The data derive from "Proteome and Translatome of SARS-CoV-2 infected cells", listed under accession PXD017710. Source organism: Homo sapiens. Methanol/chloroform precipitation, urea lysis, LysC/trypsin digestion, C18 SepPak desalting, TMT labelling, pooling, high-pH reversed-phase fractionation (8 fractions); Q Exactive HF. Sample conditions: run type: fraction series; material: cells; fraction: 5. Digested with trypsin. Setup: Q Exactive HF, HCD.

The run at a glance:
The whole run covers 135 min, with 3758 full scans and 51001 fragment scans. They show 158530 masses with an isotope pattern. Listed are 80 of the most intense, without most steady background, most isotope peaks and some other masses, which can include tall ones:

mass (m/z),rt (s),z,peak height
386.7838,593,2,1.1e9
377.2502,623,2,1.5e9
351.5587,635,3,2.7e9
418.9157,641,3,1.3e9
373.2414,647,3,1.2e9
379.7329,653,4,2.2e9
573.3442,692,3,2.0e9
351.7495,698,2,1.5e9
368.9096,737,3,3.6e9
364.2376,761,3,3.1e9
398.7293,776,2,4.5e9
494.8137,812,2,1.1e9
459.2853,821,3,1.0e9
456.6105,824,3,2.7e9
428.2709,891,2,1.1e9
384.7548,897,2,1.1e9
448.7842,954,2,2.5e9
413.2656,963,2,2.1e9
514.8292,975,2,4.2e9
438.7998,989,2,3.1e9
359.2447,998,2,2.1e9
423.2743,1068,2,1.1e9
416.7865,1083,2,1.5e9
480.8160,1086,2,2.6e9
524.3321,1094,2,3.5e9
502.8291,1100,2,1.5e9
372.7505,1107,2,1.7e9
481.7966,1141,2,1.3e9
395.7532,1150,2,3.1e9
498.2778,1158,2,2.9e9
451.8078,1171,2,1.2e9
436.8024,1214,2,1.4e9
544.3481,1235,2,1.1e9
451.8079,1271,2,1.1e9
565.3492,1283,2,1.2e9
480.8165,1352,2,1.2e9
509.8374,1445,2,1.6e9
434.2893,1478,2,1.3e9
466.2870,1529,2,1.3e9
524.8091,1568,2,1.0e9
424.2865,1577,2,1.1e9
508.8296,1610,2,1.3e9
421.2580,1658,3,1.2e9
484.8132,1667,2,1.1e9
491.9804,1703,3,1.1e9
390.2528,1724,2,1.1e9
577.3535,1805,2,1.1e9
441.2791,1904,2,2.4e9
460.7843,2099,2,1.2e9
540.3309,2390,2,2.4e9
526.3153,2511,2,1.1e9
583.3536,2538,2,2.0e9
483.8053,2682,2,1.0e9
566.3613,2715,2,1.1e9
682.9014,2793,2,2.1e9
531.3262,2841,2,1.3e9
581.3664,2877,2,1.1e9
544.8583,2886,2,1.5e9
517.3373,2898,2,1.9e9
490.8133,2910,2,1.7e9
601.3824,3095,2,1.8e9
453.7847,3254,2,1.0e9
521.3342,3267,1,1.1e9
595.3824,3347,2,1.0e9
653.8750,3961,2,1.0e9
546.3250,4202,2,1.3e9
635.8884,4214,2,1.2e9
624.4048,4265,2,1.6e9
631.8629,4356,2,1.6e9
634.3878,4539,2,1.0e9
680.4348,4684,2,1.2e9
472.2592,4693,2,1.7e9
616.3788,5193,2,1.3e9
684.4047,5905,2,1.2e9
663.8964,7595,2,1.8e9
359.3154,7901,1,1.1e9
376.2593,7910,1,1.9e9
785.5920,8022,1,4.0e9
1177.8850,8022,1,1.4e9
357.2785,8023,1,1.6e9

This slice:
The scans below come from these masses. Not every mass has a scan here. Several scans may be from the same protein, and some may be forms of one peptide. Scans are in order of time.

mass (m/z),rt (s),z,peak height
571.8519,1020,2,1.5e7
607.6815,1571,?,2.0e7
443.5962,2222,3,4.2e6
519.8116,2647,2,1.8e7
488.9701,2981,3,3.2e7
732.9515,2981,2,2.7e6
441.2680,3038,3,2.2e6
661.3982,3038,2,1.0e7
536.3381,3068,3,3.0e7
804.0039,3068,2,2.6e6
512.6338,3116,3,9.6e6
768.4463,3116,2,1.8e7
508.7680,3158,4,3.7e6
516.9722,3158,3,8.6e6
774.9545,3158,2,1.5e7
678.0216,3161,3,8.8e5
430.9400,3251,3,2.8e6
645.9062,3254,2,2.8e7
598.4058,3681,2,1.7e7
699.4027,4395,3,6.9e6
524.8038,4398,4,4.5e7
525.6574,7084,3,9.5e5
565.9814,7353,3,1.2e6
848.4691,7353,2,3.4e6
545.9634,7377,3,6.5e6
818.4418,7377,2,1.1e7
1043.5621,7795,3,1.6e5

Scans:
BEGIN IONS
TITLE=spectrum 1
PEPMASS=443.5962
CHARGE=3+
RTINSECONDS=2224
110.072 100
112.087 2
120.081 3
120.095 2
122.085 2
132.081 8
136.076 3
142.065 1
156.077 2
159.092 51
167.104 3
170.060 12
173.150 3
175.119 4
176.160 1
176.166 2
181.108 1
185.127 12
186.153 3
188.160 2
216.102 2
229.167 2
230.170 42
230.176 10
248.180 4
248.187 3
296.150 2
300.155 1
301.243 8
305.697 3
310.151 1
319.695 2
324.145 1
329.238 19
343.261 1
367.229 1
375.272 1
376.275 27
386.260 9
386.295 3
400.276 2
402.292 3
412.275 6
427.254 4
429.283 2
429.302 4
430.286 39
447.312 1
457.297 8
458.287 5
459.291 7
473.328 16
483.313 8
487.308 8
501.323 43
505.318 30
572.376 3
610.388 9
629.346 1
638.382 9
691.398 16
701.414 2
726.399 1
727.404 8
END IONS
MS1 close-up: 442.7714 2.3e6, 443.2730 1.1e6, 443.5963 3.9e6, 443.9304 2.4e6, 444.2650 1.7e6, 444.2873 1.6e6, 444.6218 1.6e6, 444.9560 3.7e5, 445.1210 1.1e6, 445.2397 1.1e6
Annotated peaks: 110.072 [imm H], 159.092 [imm W], 230.170 [whole tag], 296.150 [int. HW-CO], 301.243 [a1], 310.151 [int. TAH], 319.695 [b4^2], 324.145 [int. HW], 329.238 [b1], 376.275 [y1], 402.292 [a2], 412.275 [b2-H2O], 430.286 [b2], 473.328 [a3], 483.313 [b3-H2O], 487.308 [y2-H2O], 501.323 [b3], 505.318 [y2], 610.388 [a4], 638.382 [b4], 691.398 [y3]
Interpretation: [TMT6plex]-VTAHWEK[TMT6plex]
Chance of being right: 0.80
Competing matches: [TMT6plex]-LSAHWEK[TMT6plex] 0.15
From: Leucine-rich repeat and WD repeat-containing protein 1 (LRWD1, Q9UFC0), if the peptide is right

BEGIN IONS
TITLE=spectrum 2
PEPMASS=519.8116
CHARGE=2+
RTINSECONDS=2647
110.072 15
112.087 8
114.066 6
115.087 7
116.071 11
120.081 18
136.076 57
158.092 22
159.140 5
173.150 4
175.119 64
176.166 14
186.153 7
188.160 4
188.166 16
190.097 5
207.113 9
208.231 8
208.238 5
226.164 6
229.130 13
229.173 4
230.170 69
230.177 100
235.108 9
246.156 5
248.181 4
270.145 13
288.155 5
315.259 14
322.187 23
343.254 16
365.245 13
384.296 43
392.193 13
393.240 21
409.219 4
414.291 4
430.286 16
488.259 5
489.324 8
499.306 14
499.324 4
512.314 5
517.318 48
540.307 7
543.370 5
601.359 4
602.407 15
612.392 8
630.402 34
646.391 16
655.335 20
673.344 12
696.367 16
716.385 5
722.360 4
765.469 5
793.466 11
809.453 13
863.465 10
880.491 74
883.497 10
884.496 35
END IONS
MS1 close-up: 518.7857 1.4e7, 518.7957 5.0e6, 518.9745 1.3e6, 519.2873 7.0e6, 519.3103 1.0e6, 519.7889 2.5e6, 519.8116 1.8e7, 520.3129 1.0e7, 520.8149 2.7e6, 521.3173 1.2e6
Annotated peaks: 112.087 [imm R-NH3], 136.076 [imm Y], 158.092 [y1-NH3], 175.119 [y1], 229.130 [y2-NH3], 230.170 [whole tag], 246.156 [y2], 270.145 [int. SSI-H2O], 288.155 [int. SSI], 315.259 [a1], 343.254 [b1], 392.193 [y3-NH3], 409.219 [y3], 430.286 [b2], 489.324 [a3], 499.306 [b3-H2O], 517.318 [b3], 602.407 [a4], 612.392 [b4-H2O], 630.402 [b4], 696.367 [y6], 765.469 [a5], 793.466 [b5]
Interpretation: [TMT6plex]-ISSIYAR
Chance of being right: 0.99
Competing matches: -
From: Structural maintenance of chromosomes protein 1A (SMC1A, Q14683)

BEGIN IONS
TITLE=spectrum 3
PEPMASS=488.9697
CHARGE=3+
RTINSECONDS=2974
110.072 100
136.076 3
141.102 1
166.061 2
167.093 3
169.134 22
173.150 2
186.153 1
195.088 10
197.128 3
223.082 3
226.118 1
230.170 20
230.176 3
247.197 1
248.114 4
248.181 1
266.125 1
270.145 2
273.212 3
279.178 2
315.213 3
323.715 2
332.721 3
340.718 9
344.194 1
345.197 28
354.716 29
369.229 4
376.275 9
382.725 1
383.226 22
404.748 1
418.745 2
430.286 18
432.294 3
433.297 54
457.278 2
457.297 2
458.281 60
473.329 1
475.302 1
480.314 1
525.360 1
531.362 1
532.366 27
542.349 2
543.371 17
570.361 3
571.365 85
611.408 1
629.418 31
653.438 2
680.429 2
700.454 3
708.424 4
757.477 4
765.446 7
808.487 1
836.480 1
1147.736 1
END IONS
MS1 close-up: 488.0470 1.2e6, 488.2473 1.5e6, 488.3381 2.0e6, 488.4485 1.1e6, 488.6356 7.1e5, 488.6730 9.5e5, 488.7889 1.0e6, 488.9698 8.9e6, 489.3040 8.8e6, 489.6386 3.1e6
Annotated peaks: 110.072 [imm H], 167.093 [int. HG-CO], 169.134 [int. PV-CO], 195.088 [int. HG], 197.128 [int. PV], 226.118 [int. GAP], 230.170 [whole tag], 266.125 [int. HGA], 315.213 [y4^2], 345.197 [b1], 354.716 [b4^2], 376.275 [y1], 383.226 [b5^2], 418.745 [b6^2], 430.286 [a2], 433.297 [y2], 458.281 [b2], 532.366 [y3], 543.371 [a3], 571.365 [b3], 611.408 [y4-H2O], 629.418 [y4], 680.429 [a4], 700.454 [y5], 708.424 [b4], 757.477 [y6], 765.446 [b5], 808.487 [a6], 836.480 [b6]
Interpretation: [TMT6plex]-DLIHGAPVGK[TMT6plex]
Chance of being right: 0.99
Competing matches: -
From: Structural maintenance of chromosomes protein 1A (SMC1A, Q14683)

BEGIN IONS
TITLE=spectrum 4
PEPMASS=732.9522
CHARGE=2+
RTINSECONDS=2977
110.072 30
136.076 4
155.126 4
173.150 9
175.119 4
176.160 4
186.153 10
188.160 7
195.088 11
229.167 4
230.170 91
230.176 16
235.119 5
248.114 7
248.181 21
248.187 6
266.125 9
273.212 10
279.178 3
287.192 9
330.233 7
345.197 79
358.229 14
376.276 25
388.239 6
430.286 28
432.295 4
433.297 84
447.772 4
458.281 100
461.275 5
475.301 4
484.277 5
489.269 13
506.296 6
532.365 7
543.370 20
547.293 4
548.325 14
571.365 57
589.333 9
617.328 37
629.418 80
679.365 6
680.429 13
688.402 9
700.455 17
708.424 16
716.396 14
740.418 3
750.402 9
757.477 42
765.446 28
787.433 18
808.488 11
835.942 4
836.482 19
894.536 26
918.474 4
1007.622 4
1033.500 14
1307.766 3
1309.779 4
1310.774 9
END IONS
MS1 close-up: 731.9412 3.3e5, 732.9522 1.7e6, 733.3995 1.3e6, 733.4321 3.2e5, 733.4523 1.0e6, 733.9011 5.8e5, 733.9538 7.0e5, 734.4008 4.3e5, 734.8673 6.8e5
The same neutral mass as scan 3, at another charge and at about the same time. The peaks in common include that scan's b5, b6, y1, y2, y3, y4, y5 and y6.
Annotated peaks: 110.072 [imm H], 195.088 [int. HG], 230.170 [whole tag], 266.125 [int. HGA], 345.197 [b1], 376.276 [y1], 430.286 [a2], 433.297 [y2], 447.772 [y7^2], 458.281 [b2], 532.365 [y3], 543.370 [a3], 571.365 [b3], 629.418 [y4], 680.429 [a4], 700.455 [y5], 708.424 [b4], 757.477 [y6], 765.446 [b5], 808.488 [a6], 836.482 [b6], 894.536 [y7], 1007.622 [y8]
Interpretation: [TMT6plex]-DLIHGAPVGK[TMT6plex]
Chance of being right: 0.99
Competing matches: -
From: Structural maintenance of chromosomes protein 1A (SMC1A, Q14683)

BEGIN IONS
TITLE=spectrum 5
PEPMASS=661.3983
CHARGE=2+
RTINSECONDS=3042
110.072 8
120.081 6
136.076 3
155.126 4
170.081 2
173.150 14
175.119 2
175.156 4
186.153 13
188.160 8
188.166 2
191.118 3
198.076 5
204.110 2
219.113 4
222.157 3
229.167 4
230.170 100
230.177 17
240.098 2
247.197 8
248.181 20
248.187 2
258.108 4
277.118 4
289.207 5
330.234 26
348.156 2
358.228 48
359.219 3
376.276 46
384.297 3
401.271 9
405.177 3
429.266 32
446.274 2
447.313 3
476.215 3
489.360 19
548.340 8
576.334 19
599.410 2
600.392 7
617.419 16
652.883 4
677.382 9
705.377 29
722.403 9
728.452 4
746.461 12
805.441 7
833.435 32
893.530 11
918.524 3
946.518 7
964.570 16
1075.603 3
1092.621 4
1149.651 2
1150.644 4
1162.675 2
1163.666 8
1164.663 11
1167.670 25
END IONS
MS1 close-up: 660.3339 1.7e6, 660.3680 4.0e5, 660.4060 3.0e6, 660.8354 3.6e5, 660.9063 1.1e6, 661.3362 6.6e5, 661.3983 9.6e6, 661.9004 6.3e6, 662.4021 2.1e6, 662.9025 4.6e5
Annotated peaks: 120.081 [imm F], 191.118 [int. AF-CO], 219.113 [int. AF], 230.170 [whole tag], 240.098 [int. EQ-H2O], 258.108 [int. EQ], 277.118 [int. FE], 330.234 [a1], 348.156 [int. AFE], 358.228 [b1], 376.276 [y1], 401.271 [a2], 405.177 [int. FEQ], 429.266 [b2], 476.215 [int. AFEQ], 489.360 [y2], 548.340 [a3], 576.334 [b3], 599.410 [y3-H2O], 600.392 [y3-NH3], 617.419 [y3], 652.883 [precursor-NH3^2], 677.382 [a4], 705.377 [b4], 728.452 [y4-H2O], 746.461 [y4], 805.441 [a5], 833.435 [b5], 893.530 [y5], 918.524 [a6], 946.518 [b6], 964.570 [y6]
Interpretation: [TMT6plex]-QAFEQIK[TMT6plex]
Chance of being right: 0.99
Competing matches: -
From: Structural maintenance of chromosomes protein 1A (SMC1A, Q14683)

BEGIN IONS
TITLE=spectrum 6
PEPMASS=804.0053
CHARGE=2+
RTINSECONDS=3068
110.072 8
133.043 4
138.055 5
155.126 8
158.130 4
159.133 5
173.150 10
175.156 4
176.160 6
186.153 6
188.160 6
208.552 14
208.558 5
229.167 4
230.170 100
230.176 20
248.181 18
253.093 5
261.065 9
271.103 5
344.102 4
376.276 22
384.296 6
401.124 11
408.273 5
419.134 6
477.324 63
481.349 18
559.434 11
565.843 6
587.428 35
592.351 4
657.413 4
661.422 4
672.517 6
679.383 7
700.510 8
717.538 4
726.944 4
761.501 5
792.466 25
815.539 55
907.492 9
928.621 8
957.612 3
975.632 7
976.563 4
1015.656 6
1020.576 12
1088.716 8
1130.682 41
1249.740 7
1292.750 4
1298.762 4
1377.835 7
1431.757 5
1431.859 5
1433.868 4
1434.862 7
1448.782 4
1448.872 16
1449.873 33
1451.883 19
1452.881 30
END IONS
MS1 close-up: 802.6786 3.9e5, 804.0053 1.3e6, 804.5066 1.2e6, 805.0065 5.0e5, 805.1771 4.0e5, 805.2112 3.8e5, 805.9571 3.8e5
Annotated peaks: 230.170 [whole tag], 376.276 [y1], 477.324 [y2], 559.434 [a1], 565.843 [b6^2], 587.428 [b1], 592.351 [y3], 672.517 [a2], 679.383 [y4], 700.510 [b2], 792.466 [y5], 815.539 [b3], 907.492 [y6], 928.621 [b4], 1015.656 [b5], 1020.576 [y7], 1130.682 [b6]
Interpretation: [TMT6plex]-K[TMT6plex]LDLSDTK[TMT6plex]
Chance of being right: 0.99
Competing matches: -
From: Retinol dehydrogenase 11 (RDH11, Q8TC12) (or a close relative)

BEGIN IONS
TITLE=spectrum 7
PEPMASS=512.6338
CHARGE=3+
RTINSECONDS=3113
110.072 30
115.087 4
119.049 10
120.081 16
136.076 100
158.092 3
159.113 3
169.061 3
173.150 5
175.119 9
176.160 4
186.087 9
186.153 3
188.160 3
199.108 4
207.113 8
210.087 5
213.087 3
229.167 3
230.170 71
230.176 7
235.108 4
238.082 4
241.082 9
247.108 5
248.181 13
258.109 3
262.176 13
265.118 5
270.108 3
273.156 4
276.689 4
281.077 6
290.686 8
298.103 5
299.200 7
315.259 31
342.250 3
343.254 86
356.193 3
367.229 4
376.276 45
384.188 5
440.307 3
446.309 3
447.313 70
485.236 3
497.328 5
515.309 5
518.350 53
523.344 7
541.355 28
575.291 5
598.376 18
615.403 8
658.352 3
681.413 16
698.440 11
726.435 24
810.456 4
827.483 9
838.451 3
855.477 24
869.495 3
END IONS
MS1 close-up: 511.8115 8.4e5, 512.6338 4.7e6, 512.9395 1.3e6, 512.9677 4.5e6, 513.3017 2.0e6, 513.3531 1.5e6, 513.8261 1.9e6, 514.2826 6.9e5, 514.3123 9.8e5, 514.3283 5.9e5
Annotated peaks: 136.076 [imm Y], 158.092 [int. GQ-CO], 186.087 [int. GQ], 199.108 [int. PT], 207.113 [int. YA-CO], 230.170 [whole tag], 235.108 [int. YA], 258.109 [int. QE], 315.259 [a1], 343.254 [b1], 376.276 [y1], 384.188 [int. PTGQ], 440.307 [b2], 447.313 [y2], 518.350 [y3], 523.344 [b3-H2O], 541.355 [b3], 598.376 [b4], 681.413 [y4], 698.440 [a5], 726.435 [b5], 810.456 [y5], 827.483 [a6], 838.451 [b6-NH3], 855.477 [b6]
Interpretation: [TMT6plex]-IPTGQEYAAK[TMT6plex]
Chance of being right: 0.99
Competing matches: -
From: Calcium/calmodulin-dependent protein kinase type II subunit delta (CAMK2D, Q13557)

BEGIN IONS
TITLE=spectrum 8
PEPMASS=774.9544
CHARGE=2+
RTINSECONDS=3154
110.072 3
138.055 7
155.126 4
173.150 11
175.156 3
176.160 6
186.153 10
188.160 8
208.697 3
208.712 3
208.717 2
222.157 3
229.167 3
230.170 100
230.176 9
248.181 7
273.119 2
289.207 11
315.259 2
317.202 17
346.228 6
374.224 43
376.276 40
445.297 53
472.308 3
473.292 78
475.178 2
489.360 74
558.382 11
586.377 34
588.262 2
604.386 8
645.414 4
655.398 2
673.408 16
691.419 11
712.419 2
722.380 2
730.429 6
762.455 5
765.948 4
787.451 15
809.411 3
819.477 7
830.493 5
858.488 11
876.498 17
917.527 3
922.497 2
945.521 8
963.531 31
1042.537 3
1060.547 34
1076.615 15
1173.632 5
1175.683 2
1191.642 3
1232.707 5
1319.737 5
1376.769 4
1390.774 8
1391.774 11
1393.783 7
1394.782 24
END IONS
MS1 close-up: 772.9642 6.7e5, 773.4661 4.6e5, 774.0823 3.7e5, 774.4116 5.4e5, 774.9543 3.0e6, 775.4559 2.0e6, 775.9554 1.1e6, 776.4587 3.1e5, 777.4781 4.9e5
Annotated peaks: 230.170 [whole tag], 273.119 [int. SGGA], 289.207 [a1], 317.202 [b1], 346.228 [a2], 374.224 [b2], 376.276 [y1], 445.297 [a3], 473.292 [b3], 489.360 [y2], 558.382 [a4], 586.377 [b4], 604.386 [y3], 645.414 [a5], 655.398 [b5-H2O], 673.408 [b5], 691.419 [y4], 712.419 [b6-H2O], 730.429 [b6], 762.455 [y5], 765.948 [precursor-H2O^2], 787.451 [b7], 819.477 [y6], 830.493 [a8], 858.488 [b8], 876.498 [y7], 917.527 [a9], 945.521 [b9], 963.531 [y8], 1042.537 [b10-H2O], 1060.547 [b10], 1076.615 [y9], 1173.632 [b11], 1175.683 [y10], 1232.707 [y11]
Interpretation: [TMT6plex]-SGVISGGASDLK[TMT6plex]
Chance of being right: 0.99
Competing matches: -
From: Structural maintenance of chromosomes protein 1A (SMC1A, Q14683)

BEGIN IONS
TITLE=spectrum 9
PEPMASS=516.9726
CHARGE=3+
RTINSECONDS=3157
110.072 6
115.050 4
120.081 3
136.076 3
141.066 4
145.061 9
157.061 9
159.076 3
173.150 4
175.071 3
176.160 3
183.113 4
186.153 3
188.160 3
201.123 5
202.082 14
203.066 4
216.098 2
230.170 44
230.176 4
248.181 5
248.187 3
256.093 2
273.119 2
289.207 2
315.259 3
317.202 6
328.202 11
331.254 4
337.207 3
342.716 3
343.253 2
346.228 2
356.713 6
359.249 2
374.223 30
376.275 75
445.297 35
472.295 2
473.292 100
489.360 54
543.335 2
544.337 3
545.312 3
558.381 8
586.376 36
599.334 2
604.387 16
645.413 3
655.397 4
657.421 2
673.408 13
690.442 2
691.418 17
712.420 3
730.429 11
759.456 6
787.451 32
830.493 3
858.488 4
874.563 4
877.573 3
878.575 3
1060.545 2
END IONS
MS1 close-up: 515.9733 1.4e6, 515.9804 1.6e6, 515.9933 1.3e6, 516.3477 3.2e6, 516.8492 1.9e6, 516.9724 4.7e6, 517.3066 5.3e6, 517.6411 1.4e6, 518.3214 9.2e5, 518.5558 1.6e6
The same neutral mass as scan 8, in a different charge state and at about the same time. Recurring here: that scan's b6, b7, b8, b10, y1, y2, y3 and y4.
Annotated peaks: 115.050 [int. GG], 141.066 [int. AS-H2O], 145.061 [int. SG], 159.076 [int. AS], 175.071 [int. SD-CO], 183.113 [int. IS-H2O], 201.123 [int. IS], 202.082 [int. SGG], 203.066 [int. SD], 216.098 [int. GAS], 230.170 [whole tag], 273.119 [int. SGGA], 289.207 [a1], 317.202 [b1], 337.207 [y4-H2O^2], 346.228 [a2], 359.249 [y1-NH3], 374.223 [b2], 376.275 [y1], 445.297 [a3], 473.292 [b3], 489.360 [y2], 558.381 [a4], 586.376 [b4], 604.387 [y3], 645.413 [a5], 655.397 [b5-H2O], 673.408 [b5], 691.418 [y4], 712.420 [b6-H2O], 730.429 [b6], 759.456 [a7], 787.451 [b7], 830.493 [a8], 858.488 [b8], 1060.545 [b10]
Interpretation: [TMT6plex]-SGVISGGASDLK[TMT6plex]
Chance of being right: 0.99
Competing matches: -
From: Structural maintenance of chromosomes protein 1A (SMC1A, Q14683)

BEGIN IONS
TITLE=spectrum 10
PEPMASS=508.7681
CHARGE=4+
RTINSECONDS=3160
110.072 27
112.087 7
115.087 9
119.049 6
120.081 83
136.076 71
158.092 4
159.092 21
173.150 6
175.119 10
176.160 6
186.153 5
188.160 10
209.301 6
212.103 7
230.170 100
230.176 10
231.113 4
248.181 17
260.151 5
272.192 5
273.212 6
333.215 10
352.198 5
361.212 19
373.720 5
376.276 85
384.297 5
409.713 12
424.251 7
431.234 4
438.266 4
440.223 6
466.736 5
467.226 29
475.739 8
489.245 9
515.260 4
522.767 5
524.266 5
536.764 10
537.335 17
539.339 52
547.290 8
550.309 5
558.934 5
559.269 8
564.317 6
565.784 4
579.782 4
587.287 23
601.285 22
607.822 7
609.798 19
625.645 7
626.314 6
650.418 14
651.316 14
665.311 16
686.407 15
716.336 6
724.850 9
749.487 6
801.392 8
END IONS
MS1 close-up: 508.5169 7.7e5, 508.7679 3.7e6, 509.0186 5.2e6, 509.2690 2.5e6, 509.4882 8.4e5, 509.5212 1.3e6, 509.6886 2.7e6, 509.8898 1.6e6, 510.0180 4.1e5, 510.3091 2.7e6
Annotated peaks: 112.087 [imm R-NH3], 120.081 [imm F], 136.076 [imm Y], 159.092 [imm W], 230.170 [whole tag], 333.215 [a1], 352.198 [b3^2], 361.212 [b1], 376.276 [y1], 409.713 [b4^2], 467.226 [b5^2], 536.764 [b6-NH3^2], 539.339 [y2], 547.290 [b2], 550.309 [y6^2], 601.285 [b7-NH3^2], 607.822 [y7^2], 609.798 [b7^2], 665.311 [b8-NH3^2], 686.407 [y3], 801.392 [b4-NH3]
Interpretation: [TMT6plex]-MWRDDREQFYK[TMT6plex]
Chance of being right: 0.99
Competing matches: -
From: Ubiquitin-conjugating enzyme E2 G2 (UBE2G2, P60604)

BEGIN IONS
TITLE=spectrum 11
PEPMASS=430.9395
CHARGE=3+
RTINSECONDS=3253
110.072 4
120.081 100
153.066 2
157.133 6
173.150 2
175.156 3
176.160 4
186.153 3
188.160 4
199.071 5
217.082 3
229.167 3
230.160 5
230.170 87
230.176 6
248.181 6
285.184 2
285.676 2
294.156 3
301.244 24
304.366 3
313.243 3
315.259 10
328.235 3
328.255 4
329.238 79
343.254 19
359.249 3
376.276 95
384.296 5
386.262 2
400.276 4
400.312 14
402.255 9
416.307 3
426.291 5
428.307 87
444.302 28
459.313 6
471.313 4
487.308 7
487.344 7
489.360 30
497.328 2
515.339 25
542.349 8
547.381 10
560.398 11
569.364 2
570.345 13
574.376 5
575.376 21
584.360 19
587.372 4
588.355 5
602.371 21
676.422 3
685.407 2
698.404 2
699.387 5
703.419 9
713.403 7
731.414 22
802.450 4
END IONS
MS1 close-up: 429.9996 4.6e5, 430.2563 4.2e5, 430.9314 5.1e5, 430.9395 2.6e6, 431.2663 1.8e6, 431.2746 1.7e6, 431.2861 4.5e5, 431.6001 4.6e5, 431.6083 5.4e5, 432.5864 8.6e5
Annotated peaks: 230.170 [whole tag], 315.259 [a1], 343.254 [b1], 359.249 [y1-NH3], 376.276 [y1], 416.307 [a2], 426.291 [b2-H2O], 444.302 [b2], 487.344 [a3], 489.360 [y2], 497.328 [b3-H2O], 515.339 [b3], 560.398 [y3], 574.376 [a4], 584.360 [b4-H2O], 602.371 [b4], 703.419 [a5], 713.403 [b5-H2O], 731.414 [b5], 802.450 [b6]
Interpretation: [TMT6plex]-ITASEALK[TMT6plex]
Chance of being right: 0.99
Competing matches: -
From: Calcium/calmodulin-dependent protein kinase type II subunit delta (CAMK2D, Q13557)

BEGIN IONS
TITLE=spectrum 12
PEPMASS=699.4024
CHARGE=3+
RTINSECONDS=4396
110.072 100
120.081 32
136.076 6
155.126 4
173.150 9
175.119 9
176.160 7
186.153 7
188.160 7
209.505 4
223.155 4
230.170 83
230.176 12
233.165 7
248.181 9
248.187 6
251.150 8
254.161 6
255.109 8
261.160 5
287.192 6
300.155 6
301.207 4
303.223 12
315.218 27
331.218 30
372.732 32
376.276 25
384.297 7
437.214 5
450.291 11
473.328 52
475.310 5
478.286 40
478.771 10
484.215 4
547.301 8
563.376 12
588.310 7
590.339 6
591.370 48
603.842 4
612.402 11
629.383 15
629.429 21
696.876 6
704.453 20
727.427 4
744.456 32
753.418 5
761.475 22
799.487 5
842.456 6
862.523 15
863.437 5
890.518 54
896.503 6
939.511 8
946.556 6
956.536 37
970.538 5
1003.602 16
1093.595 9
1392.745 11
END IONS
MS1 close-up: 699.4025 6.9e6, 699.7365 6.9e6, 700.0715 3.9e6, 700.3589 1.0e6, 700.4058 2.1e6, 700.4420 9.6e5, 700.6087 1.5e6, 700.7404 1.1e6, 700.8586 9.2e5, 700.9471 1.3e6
Annotated peaks: 110.072 [imm H], 120.081 [imm F], 223.155 [int. LH-CO], 230.170 [whole tag], 233.165 [int. FI-CO], 251.150 [int. LH], 254.161 [int. RP], 261.160 [int. FI], 300.155 [int. IGE], 303.223 [a1], 315.218 [y3^2], 331.218 [b1], 372.732 [y4^2], 376.276 [y1], 437.214 [int. GELH], 450.291 [a2], 473.328 [y2], 478.286 [b2], 478.771 [y6^2], 484.215 [int. PDDR], 547.301 [y7^2], 563.376 [a3], 591.370 [b3], 603.842 [y8^2], 612.402 [y3-NH3], 629.429 [y3], 696.876 [y10^2], 704.453 [b4], 727.427 [y4-NH3], 744.456 [y4], 753.418 [y11^2], 761.475 [b5], 842.456 [y5-NH3], 862.523 [a6], 890.518 [b6], 939.511 [y6-NH3], 956.536 [y6], 1003.602 [b7], 1093.595 [y7], 1392.745 [y10]
Interpretation: [TMT6plex]-TFIIGELHPDDRPK[TMT6plex]
Chance of being right: 0.99
Competing matches: -
From: Cytochrome b5 (CYB5A, P00167)

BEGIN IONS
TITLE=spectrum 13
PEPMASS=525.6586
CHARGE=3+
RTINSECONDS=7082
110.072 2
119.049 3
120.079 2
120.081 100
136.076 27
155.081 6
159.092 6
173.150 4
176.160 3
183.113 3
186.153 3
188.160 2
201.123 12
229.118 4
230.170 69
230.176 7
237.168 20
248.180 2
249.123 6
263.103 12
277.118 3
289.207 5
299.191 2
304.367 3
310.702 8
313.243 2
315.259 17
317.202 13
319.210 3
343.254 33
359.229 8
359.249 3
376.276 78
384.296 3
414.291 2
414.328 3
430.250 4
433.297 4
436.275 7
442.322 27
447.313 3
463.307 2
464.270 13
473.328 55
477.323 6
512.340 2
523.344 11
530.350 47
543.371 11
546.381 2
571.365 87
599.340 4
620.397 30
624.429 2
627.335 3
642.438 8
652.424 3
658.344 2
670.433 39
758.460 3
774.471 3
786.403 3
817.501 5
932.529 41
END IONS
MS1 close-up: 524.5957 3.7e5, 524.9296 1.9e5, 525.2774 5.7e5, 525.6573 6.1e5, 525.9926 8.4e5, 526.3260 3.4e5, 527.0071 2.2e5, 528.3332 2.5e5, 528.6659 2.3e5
Annotated peaks: 120.081 [imm F], 155.081 [int. GP], 201.123 [int. VE-CO], 229.118 [int. VE], 230.170 [whole tag], 237.168 [y2^2], 263.103 [int. FD], 315.259 [a1], 343.254 [b1], 359.249 [y1-NH3], 376.276 [y1], 414.328 [a2], 442.322 [b2], 473.328 [y2], 512.340 [y3-H2O], 530.350 [y3], 543.371 [a3], 571.365 [b3], 642.438 [a4], 652.424 [b4-H2O], 670.433 [b4], 758.460 [y5], 817.501 [b5], 932.529 [b6]
Interpretation: [TMT6plex]-IVEVFDIGPK[TMT6plex]
Chance of being right: 0.99
Competing matches: -
From: Collagen alpha-1(XII) chain (COL12A1, Q99715)

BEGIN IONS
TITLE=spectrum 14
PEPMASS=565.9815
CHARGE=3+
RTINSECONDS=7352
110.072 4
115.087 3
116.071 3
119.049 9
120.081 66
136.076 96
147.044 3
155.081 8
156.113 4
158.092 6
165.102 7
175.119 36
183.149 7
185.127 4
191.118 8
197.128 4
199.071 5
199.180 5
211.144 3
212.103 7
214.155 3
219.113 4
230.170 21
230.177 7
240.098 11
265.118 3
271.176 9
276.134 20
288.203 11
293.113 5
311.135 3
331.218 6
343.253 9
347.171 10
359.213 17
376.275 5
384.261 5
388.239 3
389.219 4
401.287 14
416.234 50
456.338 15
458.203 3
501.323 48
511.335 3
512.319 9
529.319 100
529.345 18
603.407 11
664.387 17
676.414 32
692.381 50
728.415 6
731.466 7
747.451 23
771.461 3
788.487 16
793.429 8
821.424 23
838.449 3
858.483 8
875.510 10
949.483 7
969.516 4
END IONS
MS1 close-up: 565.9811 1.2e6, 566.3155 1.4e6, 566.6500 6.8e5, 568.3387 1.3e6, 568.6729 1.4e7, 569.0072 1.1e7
Annotated peaks: 120.081 [imm F], 136.076 [imm Y], 158.092 [y1-NH3], 175.119 [y1], 191.118 [int. AF-CO], 219.113 [int. AF], 230.170 [whole tag], 265.118 [int. YE-CO], 271.176 [y2-NH3], 276.134 [int. FQ], 288.203 [y2], 293.113 [int. YE], 331.218 [a1], 347.171 [int. QAF], 359.213 [b1], 384.261 [y3-NH3], 388.239 [a2], 389.219 [int. FQL], 401.287 [y3], 416.234 [b2], 501.323 [a3], 511.335 [y4-H2O], 512.319 [y4-NH3], 529.319 [b3], 529.345 [y4], 664.387 [a4], 676.414 [y5], 692.381 [b4], 747.451 [y6], 793.429 [a5], 821.424 [b5], 858.483 [y7-NH3], 875.510 [y7], 949.483 [b6]
Interpretation: [TMT6plex]-EGLYEQAFQLLR
Chance of being right: 0.99
Competing matches: -
From: Tumor necrosis factor receptor type 1-associated DEATH domain protein (TRADD, Q15628)

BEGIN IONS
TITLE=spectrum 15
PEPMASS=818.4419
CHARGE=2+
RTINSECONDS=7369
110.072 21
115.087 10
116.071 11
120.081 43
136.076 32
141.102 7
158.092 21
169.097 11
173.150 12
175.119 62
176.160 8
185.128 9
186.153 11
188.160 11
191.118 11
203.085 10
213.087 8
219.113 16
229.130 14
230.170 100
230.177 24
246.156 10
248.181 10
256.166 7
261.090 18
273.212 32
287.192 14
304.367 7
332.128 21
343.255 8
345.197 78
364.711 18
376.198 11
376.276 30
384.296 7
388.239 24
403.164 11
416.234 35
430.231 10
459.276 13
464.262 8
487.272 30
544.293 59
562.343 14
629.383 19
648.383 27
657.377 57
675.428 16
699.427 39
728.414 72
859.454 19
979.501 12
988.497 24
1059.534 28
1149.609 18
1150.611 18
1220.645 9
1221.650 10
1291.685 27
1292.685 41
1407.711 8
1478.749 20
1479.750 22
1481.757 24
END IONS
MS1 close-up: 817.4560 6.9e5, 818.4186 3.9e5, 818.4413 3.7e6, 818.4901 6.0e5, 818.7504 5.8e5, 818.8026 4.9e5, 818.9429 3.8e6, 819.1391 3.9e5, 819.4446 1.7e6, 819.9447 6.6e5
Annotated peaks: 120.081 [imm F], 158.092 [y1-NH3], 175.119 [y1], 185.128 [int. IA], 191.118 [int. AF-CO], 203.085 [int. AM], 219.113 [int. AF], 229.130 [y2-NH3], 230.170 [whole tag], 246.156 [y2], 256.166 [int. AIA], 261.090 [int. ME], 332.128 [int. AME], 345.197 [b1], 376.198 [y3-NH3], 388.239 [a2], 403.164 [int. AMEA], 416.234 [b2], 459.276 [a3], 464.262 [y4], 487.272 [b3], 544.293 [b4], 629.383 [a5], 648.383 [y6], 657.377 [b5], 728.414 [b6], 859.454 [b7], 979.501 [y9], 988.497 [b8], 1059.534 [b9], 1149.609 [y11], 1150.611 [y11 isotope], 1220.645 [y12], 1221.650 [y12 isotope], 1291.685 [y13], 1292.685 [y13 isotope]
Interpretation: [TMT6plex]-DAAGIAMEAIAFAR
Chance of being right: 0.99
Competing matches: -
From: Signal recognition particle receptor subunit alpha (SRPRA, P08240)

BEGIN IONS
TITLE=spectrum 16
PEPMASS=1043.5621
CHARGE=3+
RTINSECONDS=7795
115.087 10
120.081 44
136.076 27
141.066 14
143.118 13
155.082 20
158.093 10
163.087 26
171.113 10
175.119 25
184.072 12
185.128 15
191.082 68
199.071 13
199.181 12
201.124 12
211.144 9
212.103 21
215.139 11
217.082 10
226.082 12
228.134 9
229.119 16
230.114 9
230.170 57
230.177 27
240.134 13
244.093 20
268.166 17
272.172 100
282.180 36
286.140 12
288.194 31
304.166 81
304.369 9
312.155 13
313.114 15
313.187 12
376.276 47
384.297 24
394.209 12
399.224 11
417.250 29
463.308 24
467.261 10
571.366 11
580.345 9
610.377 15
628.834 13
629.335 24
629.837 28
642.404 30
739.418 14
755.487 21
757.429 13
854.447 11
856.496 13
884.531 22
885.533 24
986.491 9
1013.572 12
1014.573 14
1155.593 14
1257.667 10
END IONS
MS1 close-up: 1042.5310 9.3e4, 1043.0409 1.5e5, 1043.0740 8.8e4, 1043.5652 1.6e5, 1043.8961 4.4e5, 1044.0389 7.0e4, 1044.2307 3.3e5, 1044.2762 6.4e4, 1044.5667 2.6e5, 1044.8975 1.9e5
Annotated peaks: 185.128 [y2-H2O], 230.170 [whole tag], 571.366 [b3], 642.404 [b4], 755.487 [b5], 884.531 [b6], 885.533 [b6 isotope], 1013.572 [b7], 1014.573 [b7 isotope]
Interpretation: [TMT6plex]-LVEALEENELTSLAEDLLGLTDPNGGLA with an M+3 precursor
Chance of being right: 0.55
Competing matches: -
From: Tumor necrosis factor receptor type 1-associated DEATH domain protein (TRADD, Q15628), if the peptide is right

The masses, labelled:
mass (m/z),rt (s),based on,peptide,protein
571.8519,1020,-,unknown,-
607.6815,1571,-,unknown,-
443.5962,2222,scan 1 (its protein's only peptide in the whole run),[TMT6plex]-VTAHWEK[TMT6plex] (uncertain),"LRWD1, if the peptide is right (rests on one peptide)"
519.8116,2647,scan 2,[TMT6plex]-ISSIYAR,SMC1A
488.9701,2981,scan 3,[TMT6plex]-DLIHGAPVGK[TMT6plex],SMC1A
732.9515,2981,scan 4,[TMT6plex]-DLIHGAPVGK[TMT6plex],SMC1A
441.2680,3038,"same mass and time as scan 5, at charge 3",[TMT6plex]-QAFEQIK[TMT6plex],SMC1A
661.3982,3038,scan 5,[TMT6plex]-QAFEQIK[TMT6plex],SMC1A
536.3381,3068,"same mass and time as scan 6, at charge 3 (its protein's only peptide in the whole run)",[TMT6plex]-K[TMT6plex]LDLSDTK[TMT6plex],RDH11 (or a close relative) (rests on one peptide)
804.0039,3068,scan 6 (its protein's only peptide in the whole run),[TMT6plex]-K[TMT6plex]LDLSDTK[TMT6plex],RDH11 (or a close relative) (rests on one peptide)
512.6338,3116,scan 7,[TMT6plex]-IPTGQEYAAK[TMT6plex],CAMK2D
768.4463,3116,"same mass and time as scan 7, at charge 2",[TMT6plex]-IPTGQEYAAK[TMT6plex],CAMK2D
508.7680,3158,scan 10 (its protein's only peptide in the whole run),[TMT6plex]-MWRDDREQFYK[TMT6plex],UBE2G2 (rests on one peptide)
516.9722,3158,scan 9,[TMT6plex]-SGVISGGASDLK[TMT6plex],SMC1A
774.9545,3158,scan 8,[TMT6plex]-SGVISGGASDLK[TMT6plex],SMC1A
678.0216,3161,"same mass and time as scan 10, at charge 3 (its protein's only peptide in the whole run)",[TMT6plex]-MWRDDREQFYK[TMT6plex],UBE2G2 (rests on one peptide)
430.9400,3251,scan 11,[TMT6plex]-ITASEALK[TMT6plex],CAMK2D
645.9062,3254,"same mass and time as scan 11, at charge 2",[TMT6plex]-ITASEALK[TMT6plex],CAMK2D
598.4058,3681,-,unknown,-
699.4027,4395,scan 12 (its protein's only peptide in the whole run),[TMT6plex]-TFIIGELHPDDRPK[TMT6plex],CYB5A (rests on one peptide)
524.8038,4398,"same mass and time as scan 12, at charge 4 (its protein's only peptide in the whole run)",[TMT6plex]-TFIIGELHPDDRPK[TMT6plex],CYB5A (rests on one peptide)
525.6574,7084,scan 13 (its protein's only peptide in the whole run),[TMT6plex]-IVEVFDIGPK[TMT6plex],COL12A1 (rests on one peptide)
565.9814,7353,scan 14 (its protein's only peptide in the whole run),[TMT6plex]-EGLYEQAFQLLR,TRADD (rests on one peptide)
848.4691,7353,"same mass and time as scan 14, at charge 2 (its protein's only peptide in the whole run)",[TMT6plex]-EGLYEQAFQLLR,TRADD (rests on one peptide)
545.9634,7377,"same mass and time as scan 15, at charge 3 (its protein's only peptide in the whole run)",[TMT6plex]-DAAGIAMEAIAFAR,SRPRA (rests on one peptide)
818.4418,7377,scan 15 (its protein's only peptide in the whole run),[TMT6plex]-DAAGIAMEAIAFAR,SRPRA (rests on one peptide)
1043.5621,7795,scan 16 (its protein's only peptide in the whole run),[TMT6plex]-LVEALEENELTSLAEDLLGLTDPNGGLA with an M+3 precursor (uncertain),"TRADD, if the peptide is right (rests on one peptide)"

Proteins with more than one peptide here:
- Scans 2, 3, 4, 5, 8 and 9: 4 peptides of Structural maintenance of chromosomes protein 1A (SMC1A, Q14683). These scans cover residues 63-72, 649-660, 969-975 and 1057-1063 of its 1233 residues.
- Scans 7 and 11: 2 peptides of Calcium/calmodulin-dependent protein kinase type II subunit delta (CAMK2D, Q13557). These scans cover residues 34-43 and 261-268 of its 499 residues.